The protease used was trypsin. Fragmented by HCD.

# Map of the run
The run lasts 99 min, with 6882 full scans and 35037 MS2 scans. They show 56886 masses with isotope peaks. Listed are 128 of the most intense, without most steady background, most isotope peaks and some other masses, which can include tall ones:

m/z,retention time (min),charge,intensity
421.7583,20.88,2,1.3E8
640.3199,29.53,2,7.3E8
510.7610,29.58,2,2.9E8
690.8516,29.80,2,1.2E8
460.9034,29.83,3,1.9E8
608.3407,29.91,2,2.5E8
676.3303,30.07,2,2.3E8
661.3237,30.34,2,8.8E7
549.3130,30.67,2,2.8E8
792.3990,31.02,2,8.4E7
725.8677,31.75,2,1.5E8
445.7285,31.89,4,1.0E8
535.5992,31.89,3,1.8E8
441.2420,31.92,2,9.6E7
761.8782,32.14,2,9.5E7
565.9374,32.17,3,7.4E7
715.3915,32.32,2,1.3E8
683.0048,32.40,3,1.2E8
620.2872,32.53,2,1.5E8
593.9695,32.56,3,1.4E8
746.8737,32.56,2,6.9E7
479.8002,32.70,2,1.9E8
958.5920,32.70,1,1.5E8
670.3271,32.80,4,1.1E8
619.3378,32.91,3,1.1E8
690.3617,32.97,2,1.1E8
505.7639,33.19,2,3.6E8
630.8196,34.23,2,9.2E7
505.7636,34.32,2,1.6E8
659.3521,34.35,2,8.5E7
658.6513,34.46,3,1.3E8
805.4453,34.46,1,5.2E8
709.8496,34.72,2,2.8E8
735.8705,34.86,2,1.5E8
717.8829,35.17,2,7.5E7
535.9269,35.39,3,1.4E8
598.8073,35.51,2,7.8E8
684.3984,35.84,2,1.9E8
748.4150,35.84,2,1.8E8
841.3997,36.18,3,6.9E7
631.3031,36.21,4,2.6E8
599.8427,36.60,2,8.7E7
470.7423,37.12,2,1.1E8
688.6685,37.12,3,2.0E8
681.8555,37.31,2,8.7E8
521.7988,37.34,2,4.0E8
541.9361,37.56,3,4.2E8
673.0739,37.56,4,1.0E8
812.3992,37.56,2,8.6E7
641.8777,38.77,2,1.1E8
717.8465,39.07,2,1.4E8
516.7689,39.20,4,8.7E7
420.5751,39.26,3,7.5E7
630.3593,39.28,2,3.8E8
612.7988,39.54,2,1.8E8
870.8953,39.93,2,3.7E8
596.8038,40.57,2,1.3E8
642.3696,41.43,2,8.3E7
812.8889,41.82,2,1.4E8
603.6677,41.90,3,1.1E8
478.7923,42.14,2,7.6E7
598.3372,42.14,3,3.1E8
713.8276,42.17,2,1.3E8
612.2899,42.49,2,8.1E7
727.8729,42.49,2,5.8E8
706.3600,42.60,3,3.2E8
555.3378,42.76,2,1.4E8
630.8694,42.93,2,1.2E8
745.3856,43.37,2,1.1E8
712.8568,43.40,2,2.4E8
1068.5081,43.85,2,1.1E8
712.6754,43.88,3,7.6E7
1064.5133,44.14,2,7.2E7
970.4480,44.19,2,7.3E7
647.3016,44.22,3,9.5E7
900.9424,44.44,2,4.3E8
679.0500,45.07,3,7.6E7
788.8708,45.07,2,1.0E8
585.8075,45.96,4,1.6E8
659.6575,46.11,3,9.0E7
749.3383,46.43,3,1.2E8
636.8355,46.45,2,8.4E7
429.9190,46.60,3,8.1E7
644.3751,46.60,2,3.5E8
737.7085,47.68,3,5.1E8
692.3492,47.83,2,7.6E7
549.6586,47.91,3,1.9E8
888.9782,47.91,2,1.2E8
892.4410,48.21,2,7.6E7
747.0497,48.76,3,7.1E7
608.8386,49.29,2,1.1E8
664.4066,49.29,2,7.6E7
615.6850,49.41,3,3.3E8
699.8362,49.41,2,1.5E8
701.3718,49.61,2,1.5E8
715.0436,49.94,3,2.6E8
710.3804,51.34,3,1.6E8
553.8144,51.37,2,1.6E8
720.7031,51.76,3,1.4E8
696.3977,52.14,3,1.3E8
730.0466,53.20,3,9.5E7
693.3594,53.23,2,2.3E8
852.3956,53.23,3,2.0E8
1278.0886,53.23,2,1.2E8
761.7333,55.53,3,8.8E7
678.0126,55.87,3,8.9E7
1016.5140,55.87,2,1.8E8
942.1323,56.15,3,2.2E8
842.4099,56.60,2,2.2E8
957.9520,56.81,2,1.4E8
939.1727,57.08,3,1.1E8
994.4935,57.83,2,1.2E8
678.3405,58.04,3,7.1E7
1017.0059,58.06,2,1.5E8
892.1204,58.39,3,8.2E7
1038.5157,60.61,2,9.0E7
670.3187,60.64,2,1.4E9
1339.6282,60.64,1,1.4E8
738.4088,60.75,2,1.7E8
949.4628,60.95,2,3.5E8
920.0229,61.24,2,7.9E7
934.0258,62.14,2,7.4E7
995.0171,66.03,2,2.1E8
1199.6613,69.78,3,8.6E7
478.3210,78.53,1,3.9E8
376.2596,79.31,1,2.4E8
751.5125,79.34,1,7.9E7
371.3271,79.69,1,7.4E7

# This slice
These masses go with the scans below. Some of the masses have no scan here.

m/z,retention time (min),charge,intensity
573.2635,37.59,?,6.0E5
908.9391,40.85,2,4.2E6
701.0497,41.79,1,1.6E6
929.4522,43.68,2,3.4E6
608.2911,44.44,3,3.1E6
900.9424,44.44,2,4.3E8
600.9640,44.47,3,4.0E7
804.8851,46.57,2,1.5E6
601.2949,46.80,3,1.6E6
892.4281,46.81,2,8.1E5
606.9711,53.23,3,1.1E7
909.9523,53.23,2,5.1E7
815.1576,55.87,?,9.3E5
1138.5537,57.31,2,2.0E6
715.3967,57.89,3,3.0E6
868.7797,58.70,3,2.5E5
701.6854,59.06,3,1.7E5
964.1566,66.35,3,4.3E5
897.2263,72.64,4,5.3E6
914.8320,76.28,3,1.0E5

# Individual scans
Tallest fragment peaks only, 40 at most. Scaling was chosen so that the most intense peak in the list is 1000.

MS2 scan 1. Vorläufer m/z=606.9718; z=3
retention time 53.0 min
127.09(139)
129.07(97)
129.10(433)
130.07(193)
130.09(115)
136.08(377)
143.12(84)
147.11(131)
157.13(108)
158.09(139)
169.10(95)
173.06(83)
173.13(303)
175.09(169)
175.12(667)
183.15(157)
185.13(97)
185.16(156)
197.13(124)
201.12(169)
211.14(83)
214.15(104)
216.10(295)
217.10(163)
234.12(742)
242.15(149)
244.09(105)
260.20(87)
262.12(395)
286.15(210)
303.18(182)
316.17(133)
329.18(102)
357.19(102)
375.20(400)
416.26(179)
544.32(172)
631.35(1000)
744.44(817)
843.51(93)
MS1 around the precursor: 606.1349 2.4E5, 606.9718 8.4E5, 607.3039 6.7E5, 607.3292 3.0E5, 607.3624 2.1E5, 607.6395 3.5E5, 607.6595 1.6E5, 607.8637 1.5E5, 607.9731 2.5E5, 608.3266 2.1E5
Proposed sequence: NFLAGDEDNVISQIQR
Probability correct: 99%
Fragment assignments: 175.12 (y_1), 303.18 (y_2), 416.26 (y_3), 544.32 (y_4), 631.35 (y_5), 744.44 (y_6), 843.51 (y_7), 262.12 (b_2), 375.20 (b_3), 158.09 (y_1-NH3), 286.15 (y_2-NH3), 234.12 (a_2), 129.07 (internal-AG), 157.13 (internal-LA-CO), 173.06 (internal-GD), 173.13 (internal-IS-CO), 185.13 (internal-LA), 201.12 (internal-IS), 214.15 (internal-QI-CO), 216.10 (internal-SQ), 242.15 (internal-QI), 244.09 (internal-AGD), 329.18 (internal-ISQ)

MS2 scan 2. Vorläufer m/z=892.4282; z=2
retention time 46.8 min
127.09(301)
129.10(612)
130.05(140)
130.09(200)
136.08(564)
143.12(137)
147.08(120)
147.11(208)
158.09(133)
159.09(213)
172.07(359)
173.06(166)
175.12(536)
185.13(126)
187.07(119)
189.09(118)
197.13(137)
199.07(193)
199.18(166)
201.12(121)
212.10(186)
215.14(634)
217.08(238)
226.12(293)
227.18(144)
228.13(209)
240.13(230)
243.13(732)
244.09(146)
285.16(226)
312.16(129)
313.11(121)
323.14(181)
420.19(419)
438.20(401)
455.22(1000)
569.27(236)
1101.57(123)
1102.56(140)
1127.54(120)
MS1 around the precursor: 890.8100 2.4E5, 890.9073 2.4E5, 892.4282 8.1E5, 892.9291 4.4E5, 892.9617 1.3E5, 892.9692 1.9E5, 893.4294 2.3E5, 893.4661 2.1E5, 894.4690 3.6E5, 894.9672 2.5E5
Proposed sequence: IESEGGLIETWNPNN[-17.0265]K
Probability correct: 20%
Also possible: IESEGGLIETWNPN[-17.0265]NK (10%)
Positional isomers that this scan does not fully resolve.
Fragment assignments for the first candidate: 147.11 (y_1), 455.22 (y_4), 569.27 (y_5), 243.13 (b_2), 129.10 (y_1-H2O), 130.09 (y_1-NH3), 226.12 (y_2-H2O), 438.20 (y_4-NH3), 312.16 (b_3-H2O), 215.14 (a_2), 228.13 (internal-GGL), 244.09 (internal-EGG), 159.09 (imm. W)

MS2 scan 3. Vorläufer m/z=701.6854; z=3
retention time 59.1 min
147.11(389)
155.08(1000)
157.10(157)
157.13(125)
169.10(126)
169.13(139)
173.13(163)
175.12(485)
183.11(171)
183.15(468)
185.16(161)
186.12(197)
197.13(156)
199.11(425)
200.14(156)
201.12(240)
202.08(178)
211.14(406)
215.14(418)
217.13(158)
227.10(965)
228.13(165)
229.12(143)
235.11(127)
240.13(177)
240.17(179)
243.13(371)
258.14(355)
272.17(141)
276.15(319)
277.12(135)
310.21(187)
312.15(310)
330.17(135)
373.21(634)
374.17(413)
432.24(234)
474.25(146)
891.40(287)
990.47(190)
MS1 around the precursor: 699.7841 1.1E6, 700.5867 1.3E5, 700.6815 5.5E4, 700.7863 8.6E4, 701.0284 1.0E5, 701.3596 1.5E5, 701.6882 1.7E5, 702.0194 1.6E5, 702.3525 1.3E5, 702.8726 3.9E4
Proposed sequence: GPIYSNEFGKFFEITPEK
Probability correct: 85%
Fragment assignments: 147.11 (y_1), 276.15 (y_2), 373.21 (y_3), 474.25 (y_4), 155.08 (b_2), 258.14 (y_2-H2O), 229.12 (y_4-NH3++), 240.17 (a_3)

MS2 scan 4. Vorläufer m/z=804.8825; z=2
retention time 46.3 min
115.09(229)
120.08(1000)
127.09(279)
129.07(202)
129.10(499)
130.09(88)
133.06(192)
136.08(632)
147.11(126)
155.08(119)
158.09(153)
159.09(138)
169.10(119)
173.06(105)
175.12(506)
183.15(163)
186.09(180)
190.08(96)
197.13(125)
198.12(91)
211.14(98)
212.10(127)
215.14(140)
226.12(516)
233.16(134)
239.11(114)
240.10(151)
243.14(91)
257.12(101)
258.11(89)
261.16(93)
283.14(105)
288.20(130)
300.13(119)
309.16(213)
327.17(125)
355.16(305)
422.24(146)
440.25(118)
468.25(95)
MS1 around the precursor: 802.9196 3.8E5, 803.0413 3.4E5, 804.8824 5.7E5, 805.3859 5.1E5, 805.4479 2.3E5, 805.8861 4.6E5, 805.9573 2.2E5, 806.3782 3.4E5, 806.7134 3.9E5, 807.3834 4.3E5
Proposed sequence: unknown

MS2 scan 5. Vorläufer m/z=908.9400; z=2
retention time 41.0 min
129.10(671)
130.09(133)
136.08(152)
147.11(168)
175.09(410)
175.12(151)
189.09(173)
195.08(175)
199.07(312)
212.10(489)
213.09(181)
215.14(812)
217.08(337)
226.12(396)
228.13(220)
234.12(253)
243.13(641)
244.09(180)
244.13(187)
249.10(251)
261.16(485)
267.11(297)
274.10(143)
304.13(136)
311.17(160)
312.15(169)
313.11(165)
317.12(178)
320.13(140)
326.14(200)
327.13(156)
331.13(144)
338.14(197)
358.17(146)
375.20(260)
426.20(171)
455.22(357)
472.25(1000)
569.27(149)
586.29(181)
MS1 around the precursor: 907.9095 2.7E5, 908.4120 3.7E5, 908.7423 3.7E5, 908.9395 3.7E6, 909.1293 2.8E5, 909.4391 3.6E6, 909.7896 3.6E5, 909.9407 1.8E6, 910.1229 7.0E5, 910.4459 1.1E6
Proposed sequence: IESEGGLIETW[+15.9949]NPNNK
Probability correct: 35%
Fragment assignments: 147.11 (y_1), 261.16 (y_2), 375.20 (y_3), 472.25 (y_4), 586.29 (y_5), 243.13 (b_2), 129.10 (y_1-H2O), 130.09 (y_1-NH3), 244.13 (y_2-NH3), 358.17 (y_3-NH3), 455.22 (y_4-NH3), 569.27 (y_5-NH3), 312.15 (b_3-H2O), 215.14 (a_2), 189.09 (internal-ES-CO), 199.07 (internal-ES-H2O), 212.10 (internal-NP), 217.08 (internal-ES), 228.13 (internal-GGL), 244.09 (internal-EGG), 274.10 (internal-SEG), 304.13 (internal-TW[+15.9949]), 317.12 (internal-W[+15.9949]N), 326.14 (internal-NPN), 331.13 (internal-SEGG)

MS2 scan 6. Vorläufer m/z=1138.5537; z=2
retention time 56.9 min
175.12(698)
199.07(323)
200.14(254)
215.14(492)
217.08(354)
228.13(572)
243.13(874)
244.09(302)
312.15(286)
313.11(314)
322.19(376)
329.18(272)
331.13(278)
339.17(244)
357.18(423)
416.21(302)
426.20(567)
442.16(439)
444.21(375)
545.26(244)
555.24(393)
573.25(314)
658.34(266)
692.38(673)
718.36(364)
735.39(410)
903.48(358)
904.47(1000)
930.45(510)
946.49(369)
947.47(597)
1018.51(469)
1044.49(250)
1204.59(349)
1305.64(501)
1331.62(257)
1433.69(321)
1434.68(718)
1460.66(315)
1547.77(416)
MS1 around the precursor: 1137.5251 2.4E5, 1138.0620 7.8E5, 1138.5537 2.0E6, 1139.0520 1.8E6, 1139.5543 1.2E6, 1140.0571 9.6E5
Proposed sequence: IESEGGLIETWNP[+15.9949]NNRQFR
Probability correct: 35%
Fragment assignments: 175.12 (y_1), 322.19 (y_2), 947.47 (y_7), 243.13 (b_2), 573.25 (b_6), 930.45 (y_7-NH3), 1044.49 (y_8-NH3), 1331.62 (y_10-NH3), 1460.66 (y_11-NH3), 312.15 (b_3-H2O), 555.24 (b_6-H2O), 215.14 (a_2), 545.26 (a_6), 228.13 (internal-GGL), 244.09 (internal-EGG), 331.13 (internal-SEGG), 357.18 (internal-EGGL)

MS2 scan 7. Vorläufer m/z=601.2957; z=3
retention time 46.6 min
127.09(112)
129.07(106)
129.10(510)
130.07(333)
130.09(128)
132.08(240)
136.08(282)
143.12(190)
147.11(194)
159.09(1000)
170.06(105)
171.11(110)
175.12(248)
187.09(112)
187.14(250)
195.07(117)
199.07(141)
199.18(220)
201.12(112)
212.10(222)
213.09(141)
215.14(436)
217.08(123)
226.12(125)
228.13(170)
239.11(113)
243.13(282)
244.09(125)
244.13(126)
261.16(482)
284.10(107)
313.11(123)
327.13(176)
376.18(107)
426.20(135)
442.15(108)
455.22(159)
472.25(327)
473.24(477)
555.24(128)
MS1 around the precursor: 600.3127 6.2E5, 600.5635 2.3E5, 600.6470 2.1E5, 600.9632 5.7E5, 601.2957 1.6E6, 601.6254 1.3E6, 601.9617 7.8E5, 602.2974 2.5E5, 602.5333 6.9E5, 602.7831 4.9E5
Proposed sequence: IESEGGLIETWNPN[+0.9840]NK
Probability correct: 55%
Also possible: IESEGGLIETWNPNNK with an M+1 precursor (5%)
Either deamidation, or the instrument picked a heavier isotope.
Fragment assignments for the first candidate: 147.11 (y_1), 261.16 (y_2), 376.18 (y_3), 473.24 (y_4), 243.13 (b_2), 129.10 (y_1-H2O), 130.09 (y_1-NH3), 244.13 (y_2-NH3), 455.22 (y_4-H2O), 555.24 (b_6-H2O), 215.14 (a_2), 228.13 (internal-GGL), 244.09 (internal-EGG), 327.13 (internal-NPN[+0.9840]), 159.09 (imm. W)

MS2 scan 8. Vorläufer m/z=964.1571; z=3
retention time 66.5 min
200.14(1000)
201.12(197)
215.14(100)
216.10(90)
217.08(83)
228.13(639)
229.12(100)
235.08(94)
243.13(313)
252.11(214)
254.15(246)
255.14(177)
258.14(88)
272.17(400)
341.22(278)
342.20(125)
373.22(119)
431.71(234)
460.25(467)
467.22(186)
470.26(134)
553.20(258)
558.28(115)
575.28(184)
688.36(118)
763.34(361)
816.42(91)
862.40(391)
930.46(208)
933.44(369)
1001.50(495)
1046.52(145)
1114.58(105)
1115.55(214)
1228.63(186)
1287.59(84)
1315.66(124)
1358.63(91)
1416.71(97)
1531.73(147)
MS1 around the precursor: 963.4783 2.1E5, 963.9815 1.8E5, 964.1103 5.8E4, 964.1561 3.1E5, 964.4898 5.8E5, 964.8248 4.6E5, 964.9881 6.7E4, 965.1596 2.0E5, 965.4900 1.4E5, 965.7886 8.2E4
Proposed sequence: NHGDEPLVAISLLDTSNIANQLDSTPR
Probability correct: 99%
Fragment assignments: 272.17 (y_2), 373.22 (y_3), 460.25 (y_4), 575.28 (y_5), 688.36 (y_6), 816.42 (y_7), 930.46 (y_8), 1001.50 (y_9), 1114.58 (y_10), 1228.63 (y_11), 1315.66 (y_12), 1416.71 (y_13), 1531.73 (y_14), 252.11 (b_2), 553.20 (b_5), 763.34 (b_7), 862.40 (b_8), 431.71 (b_8++), 933.44 (b_9), 467.22 (b_9++), 1046.52 (b_10), 255.14 (y_2-NH3), 235.08 (b_2-NH3), 1115.55 (b_11-H2O), 558.28 (b_11-H2O++), 200.14 (internal-NI-CO), 201.12 (internal-IS), 217.08 (internal-DT), 228.13 (internal-NI), 229.12 (internal-LD)

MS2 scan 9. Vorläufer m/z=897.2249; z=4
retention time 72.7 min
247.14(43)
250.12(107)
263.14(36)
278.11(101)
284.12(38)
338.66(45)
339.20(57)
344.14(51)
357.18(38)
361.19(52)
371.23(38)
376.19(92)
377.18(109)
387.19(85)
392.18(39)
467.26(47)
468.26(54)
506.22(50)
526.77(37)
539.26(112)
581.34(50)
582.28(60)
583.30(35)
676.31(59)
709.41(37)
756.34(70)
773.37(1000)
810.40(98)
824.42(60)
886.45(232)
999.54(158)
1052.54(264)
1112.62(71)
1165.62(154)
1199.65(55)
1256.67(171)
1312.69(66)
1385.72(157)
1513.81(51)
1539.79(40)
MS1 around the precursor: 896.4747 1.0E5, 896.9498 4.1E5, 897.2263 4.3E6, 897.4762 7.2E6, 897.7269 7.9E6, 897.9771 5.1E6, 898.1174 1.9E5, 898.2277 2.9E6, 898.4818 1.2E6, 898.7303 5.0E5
Proposed sequence: KNPQLQDLDIFVNYVEIK[+43.0058]EGSLLLPHYNSR
Probability correct: 75%
Fragment assignments: 376.19 (y_3), 539.26 (y_4), 676.31 (y_5), 338.66 (y_5++), 773.37 (y_6), 387.19 (y_6++), 886.45 (y_7), 999.54 (y_8), 1112.62 (y_9), 1199.65 (y_10), 1256.67 (y_11), 1385.72 (y_12), 468.26 (b_4), 581.34 (b_5), 709.41 (b_6), 824.42 (b_7), 1052.54 (b_9), 526.77 (b_9++), 1165.62 (b_10), 1312.69 (b_11), 756.34 (y_6-NH3), 1539.79 (y_13-NH3), 247.14 (internal-FV), 250.12 (internal-NY-CO), 263.14 (internal-YV), 278.11 (internal-NY), 339.20 (internal-PQL), 344.14 (internal-DLD), 357.18 (internal-LQD), 361.19 (internal-FVN), 371.23 (internal-GSLL), 377.18 (internal-VNY), 392.18 (internal-YVE), 467.26 (internal-PQLQ), 506.22 (internal-NYVE)

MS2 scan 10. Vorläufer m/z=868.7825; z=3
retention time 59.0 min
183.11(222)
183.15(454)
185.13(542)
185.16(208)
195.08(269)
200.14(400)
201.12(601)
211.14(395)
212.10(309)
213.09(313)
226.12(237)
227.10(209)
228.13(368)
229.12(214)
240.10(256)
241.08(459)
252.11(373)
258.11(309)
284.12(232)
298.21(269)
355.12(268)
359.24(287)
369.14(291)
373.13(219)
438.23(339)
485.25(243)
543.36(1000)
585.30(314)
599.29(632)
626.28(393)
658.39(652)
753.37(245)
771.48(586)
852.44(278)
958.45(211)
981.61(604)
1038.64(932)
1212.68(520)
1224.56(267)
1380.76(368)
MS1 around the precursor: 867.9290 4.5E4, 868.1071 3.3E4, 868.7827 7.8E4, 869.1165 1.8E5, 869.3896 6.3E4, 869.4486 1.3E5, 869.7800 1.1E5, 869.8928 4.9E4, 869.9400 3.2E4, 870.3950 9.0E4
Proposed sequence: VTFHNPGVQEDPAC[+71.0371]GPLLDAIAIR
Probability correct: 75%
Fragment assignments: 359.24 (y_3), 543.36 (y_5), 658.39 (y_6), 771.48 (y_7), 981.61 (y_9), 1038.64 (y_10), 1212.68 (y_11), 1380.76 (y_13), 201.12 (b_2), 485.25 (b_4), 599.29 (b_5), 753.37 (b_7), 852.44 (b_8), 1224.56 (b_11), 183.11 (b_2-H2O), 183.15 (internal-PL-CO), 185.13 (internal-AI), 200.14 (internal-VQ-CO), 211.14 (internal-PL), 212.10 (internal-NP), 213.09 (internal-DP), 228.13 (internal-VQ), 229.12 (internal-LD), 240.10 (internal-QE-H2O), 252.11 (internal-HN), 258.11 (internal-QE), 284.12 (internal-DPA), 298.21 (internal-IAI), 355.12 (internal-QED-H2O), 373.13 (internal-QED), 626.28 (internal-PGVQED)

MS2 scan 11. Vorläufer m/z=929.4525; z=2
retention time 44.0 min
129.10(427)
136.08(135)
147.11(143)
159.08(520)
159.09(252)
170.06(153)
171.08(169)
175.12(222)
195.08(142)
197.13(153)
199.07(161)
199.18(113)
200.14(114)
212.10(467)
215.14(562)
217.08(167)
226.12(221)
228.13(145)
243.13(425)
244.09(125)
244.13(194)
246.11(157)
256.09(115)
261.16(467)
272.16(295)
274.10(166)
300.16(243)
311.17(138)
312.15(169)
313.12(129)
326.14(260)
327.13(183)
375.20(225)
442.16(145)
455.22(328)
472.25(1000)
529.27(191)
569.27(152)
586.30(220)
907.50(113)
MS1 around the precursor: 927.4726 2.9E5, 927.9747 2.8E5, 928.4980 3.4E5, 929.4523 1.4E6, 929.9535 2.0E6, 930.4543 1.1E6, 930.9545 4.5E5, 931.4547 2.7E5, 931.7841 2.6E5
Proposed sequence: IESEGGLIE[+57.0215]TWNPNNK
Probability correct: 15%
Also possible: IESE[+57.0215]GGLIETWNPNNK (15%)
Positional isomers that this scan does not fully resolve.
Fragment assignments for the first candidate: 147.11 (y_1), 261.16 (y_2), 375.20 (y_3), 472.25 (y_4), 586.30 (y_5), 243.13 (b_2), 129.10 (y_1-H2O), 244.13 (y_2-NH3), 455.22 (y_4-NH3), 569.27 (y_5-NH3), 312.15 (b_3-H2O), 215.14 (a_2), 199.07 (internal-ES-H2O), 212.10 (internal-NP), 217.08 (internal-ES), 228.13 (internal-GGL), 244.09 (internal-EGG), 256.09 (internal-SEG-H2O), 272.16 (internal-IE[+57.0215]-CO), 274.10 (internal-SEG), 300.16 (internal-IE[+57.0215]), 326.14 (internal-NPN), 159.09 (imm. W)

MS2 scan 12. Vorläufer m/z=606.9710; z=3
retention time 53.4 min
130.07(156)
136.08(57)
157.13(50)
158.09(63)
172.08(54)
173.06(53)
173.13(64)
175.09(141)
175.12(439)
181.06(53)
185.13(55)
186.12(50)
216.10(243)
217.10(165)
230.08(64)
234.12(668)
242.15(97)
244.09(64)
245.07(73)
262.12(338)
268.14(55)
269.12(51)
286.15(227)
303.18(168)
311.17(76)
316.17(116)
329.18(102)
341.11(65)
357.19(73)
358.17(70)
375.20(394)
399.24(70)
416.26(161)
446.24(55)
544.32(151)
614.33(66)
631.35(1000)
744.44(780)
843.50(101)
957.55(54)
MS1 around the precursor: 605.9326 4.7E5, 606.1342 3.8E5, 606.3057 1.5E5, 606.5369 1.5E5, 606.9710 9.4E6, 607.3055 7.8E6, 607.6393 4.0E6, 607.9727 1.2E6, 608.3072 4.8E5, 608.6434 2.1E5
The same precursor as scan 1 and at about the same time. The peaks in common include scan 1's b_3, y_1, y_2, y_3, y_4, y_5, y_6 and y_7.
Proposed sequence: NFLAGDEDNVISQIQR
Probability correct: 99%
Fragment assignments: 175.12 (y_1), 303.18 (y_2), 416.26 (y_3), 544.32 (y_4), 631.35 (y_5), 744.44 (y_6), 843.50 (y_7), 957.55 (y_8), 262.12 (b_2), 375.20 (b_3), 446.24 (b_4), 158.09 (y_1-NH3), 286.15 (y_2-NH3), 399.24 (y_3-NH3), 614.33 (y_5-NH3), 358.17 (b_3-NH3), 234.12 (a_2), 157.13 (internal-LA-CO), 173.06 (internal-GD), 185.13 (internal-LA), 216.10 (internal-SQ), 230.08 (internal-DN), 242.15 (internal-QI), 244.09 (internal-AGD), 311.17 (internal-ISQ-H2O), 329.18 (internal-ISQ)

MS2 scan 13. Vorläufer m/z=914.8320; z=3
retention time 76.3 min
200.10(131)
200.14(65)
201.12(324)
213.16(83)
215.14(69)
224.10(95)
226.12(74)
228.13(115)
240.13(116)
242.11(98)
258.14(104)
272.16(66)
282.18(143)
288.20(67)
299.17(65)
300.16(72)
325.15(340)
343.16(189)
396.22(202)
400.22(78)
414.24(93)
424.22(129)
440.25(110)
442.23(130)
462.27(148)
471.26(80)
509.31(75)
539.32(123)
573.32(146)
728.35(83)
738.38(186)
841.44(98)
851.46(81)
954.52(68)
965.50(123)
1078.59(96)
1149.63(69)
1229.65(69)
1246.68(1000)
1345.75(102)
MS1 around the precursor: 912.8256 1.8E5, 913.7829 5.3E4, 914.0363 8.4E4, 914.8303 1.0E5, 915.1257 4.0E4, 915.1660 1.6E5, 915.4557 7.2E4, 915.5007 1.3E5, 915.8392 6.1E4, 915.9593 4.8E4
Proposed sequence: SLAQAGAEILVGTWVPALNIFESSLR
Probability correct: 99%
Fragment assignments: 288.20 (y_2), 462.27 (y_4), 738.38 (y_6), 851.46 (y_7), 965.50 (y_8), 1078.59 (y_9), 1149.63 (y_10), 1246.68 (y_11), 1345.75 (y_12), 201.12 (b_2), 272.16 (b_3), 400.22 (b_4), 471.26 (b_5), 728.35 (b_8), 841.44 (b_9), 954.52 (b_10), 1229.65 (y_11-NH3), 200.10 (internal-AQ), 200.14 (internal-LN-CO), 213.16 (internal-LV), 228.13 (internal-LN), 240.13 (internal-VGT-H2O), 258.14 (internal-VGT), 282.18 (internal-PAL), 299.17 (internal-ALN), 396.22 (internal-PALN), 509.31 (internal-PALNI)

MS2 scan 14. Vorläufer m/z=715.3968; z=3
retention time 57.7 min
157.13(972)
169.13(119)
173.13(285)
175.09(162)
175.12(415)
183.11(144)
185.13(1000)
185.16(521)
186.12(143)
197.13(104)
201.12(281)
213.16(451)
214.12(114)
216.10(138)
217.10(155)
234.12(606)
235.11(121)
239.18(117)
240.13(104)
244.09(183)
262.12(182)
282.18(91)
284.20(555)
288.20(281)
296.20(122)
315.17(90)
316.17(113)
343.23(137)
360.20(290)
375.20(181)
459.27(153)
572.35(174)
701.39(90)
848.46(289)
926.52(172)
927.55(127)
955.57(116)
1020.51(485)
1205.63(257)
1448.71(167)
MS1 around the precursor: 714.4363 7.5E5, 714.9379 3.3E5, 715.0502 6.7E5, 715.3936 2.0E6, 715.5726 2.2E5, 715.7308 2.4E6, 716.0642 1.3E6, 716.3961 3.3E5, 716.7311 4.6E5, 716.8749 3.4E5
Proposed sequence: AIVIVTVNEGKGDFELVGQR
Probability correct: 99%
Fragment assignments: 175.12 (y_1), 360.20 (y_3), 459.27 (y_4), 572.35 (y_5), 701.39 (y_6), 848.46 (y_7), 1020.51 (y_9), 1205.63 (y_11), 1448.71 (y_13), 185.13 (b_2), 284.20 (b_3), 157.13 (a_2), 173.13 (internal-VT-CO), 183.11 (internal-VT-H2O), 185.16 (internal-IV-CO), 201.12 (internal-VT), 213.16 (internal-IV), 214.12 (internal-VN), 216.10 (internal-NE-CO), 244.09 (internal-NE), 315.17 (internal-TVN)

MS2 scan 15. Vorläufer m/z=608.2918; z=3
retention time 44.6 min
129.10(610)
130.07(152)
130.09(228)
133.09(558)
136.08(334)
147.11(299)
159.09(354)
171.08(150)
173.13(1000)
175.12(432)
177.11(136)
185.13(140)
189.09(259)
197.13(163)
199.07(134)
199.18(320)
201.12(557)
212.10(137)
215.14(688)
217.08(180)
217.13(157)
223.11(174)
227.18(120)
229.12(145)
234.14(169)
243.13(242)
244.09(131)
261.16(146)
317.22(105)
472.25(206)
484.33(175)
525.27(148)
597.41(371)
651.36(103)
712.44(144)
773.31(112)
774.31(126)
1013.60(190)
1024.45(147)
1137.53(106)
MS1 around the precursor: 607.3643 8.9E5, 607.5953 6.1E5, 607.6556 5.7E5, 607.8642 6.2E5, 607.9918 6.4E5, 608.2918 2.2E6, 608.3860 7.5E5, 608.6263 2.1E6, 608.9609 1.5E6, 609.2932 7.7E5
Proposed sequence: IESEGGLIETWNPNNK + a sodium ion in place of a proton (+21.982 Da) (site open)
Probability correct: 40%
Fragment assignments: 147.11 (y_1), 261.16 (y_2), 472.25 (y_4), 1024.45 (y_8), 1137.53 (y_9), 243.13 (b_2), 129.10 (y_1-H2O), 130.09 (y_1-NH3), 215.14 (a_2), 244.09 (internal-EGG), 159.09 (imm. W)

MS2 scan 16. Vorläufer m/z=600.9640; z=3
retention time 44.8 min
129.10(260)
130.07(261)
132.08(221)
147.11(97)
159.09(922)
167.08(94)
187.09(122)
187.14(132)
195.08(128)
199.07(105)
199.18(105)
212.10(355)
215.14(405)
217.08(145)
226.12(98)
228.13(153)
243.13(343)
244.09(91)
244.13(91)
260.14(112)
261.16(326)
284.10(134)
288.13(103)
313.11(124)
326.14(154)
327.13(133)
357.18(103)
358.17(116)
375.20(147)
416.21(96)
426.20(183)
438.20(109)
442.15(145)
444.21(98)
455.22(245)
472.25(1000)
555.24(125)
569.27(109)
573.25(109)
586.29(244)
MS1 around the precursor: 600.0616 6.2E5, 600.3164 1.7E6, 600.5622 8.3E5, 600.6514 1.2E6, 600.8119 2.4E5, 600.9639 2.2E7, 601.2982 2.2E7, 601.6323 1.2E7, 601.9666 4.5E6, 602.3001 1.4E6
Proposed sequence: IESEGGLIETWNPNNK
Probability correct: 90%
Fragment assignments: 147.11 (y_1), 261.16 (y_2), 375.20 (y_3), 472.25 (y_4), 586.29 (y_5), 243.13 (b_2), 573.25 (b_6), 129.10 (y_1-H2O), 244.13 (y_2-NH3), 358.17 (y_3-NH3), 455.22 (y_4-NH3), 569.27 (y_5-NH3), 555.24 (b_6-H2O), 215.14 (a_2), 199.07 (internal-ES-H2O), 212.10 (internal-NP), 217.08 (internal-ES), 228.13 (internal-GGL), 244.09 (internal-EGG), 260.14 (internal-TW-CO), 288.13 (internal-TW), 326.14 (internal-NPN), 357.18 (internal-EGGL), 159.09 (imm. W)

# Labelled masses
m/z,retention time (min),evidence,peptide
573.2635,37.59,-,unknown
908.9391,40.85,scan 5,IESEGGLIETW[+15.9949]NPNNK (only a guess)
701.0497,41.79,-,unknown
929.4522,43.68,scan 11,IESEGGLIE[+57.0215]TWNPNNK (only a guess)
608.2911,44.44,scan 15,"IESEGGLIETWNPNNK, carrying a sodium ion in place of a proton (+21.982 Da) at an undetermined site (only a guess)"
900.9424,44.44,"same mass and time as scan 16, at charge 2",IESEGGLIETWNPNNK
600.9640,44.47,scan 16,IESEGGLIETWNPNNK
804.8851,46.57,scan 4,unknown
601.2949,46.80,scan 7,IESEGGLIETWNPN[+0.9840]NK (uncertain)
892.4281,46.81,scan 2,IESEGGLIETWNPNN[-17.0265]K (only a guess)
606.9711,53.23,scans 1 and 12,NFLAGDEDNVISQIQR
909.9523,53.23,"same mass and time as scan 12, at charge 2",NFLAGDEDNVISQIQR
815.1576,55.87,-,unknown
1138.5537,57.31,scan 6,IESEGGLIETWNP[+15.9949]NNRQFR (only a guess)
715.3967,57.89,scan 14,AIVIVTVNEGKGDFELVGQR
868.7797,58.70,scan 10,VTFHNPGVQEDPAC[+71.0371]GPLLDAIAIR (uncertain)
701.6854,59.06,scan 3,GPIYSNEFGKFFEITPEK
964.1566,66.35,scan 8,NHGDEPLVAISLLDTSNIANQLDSTPR
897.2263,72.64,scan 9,KNPQLQDLDIFVNYVEIK[+43.0058]EGSLLLPHYNSR (uncertain)
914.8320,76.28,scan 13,SLAQAGAEILVGTWVPALNIFESSLR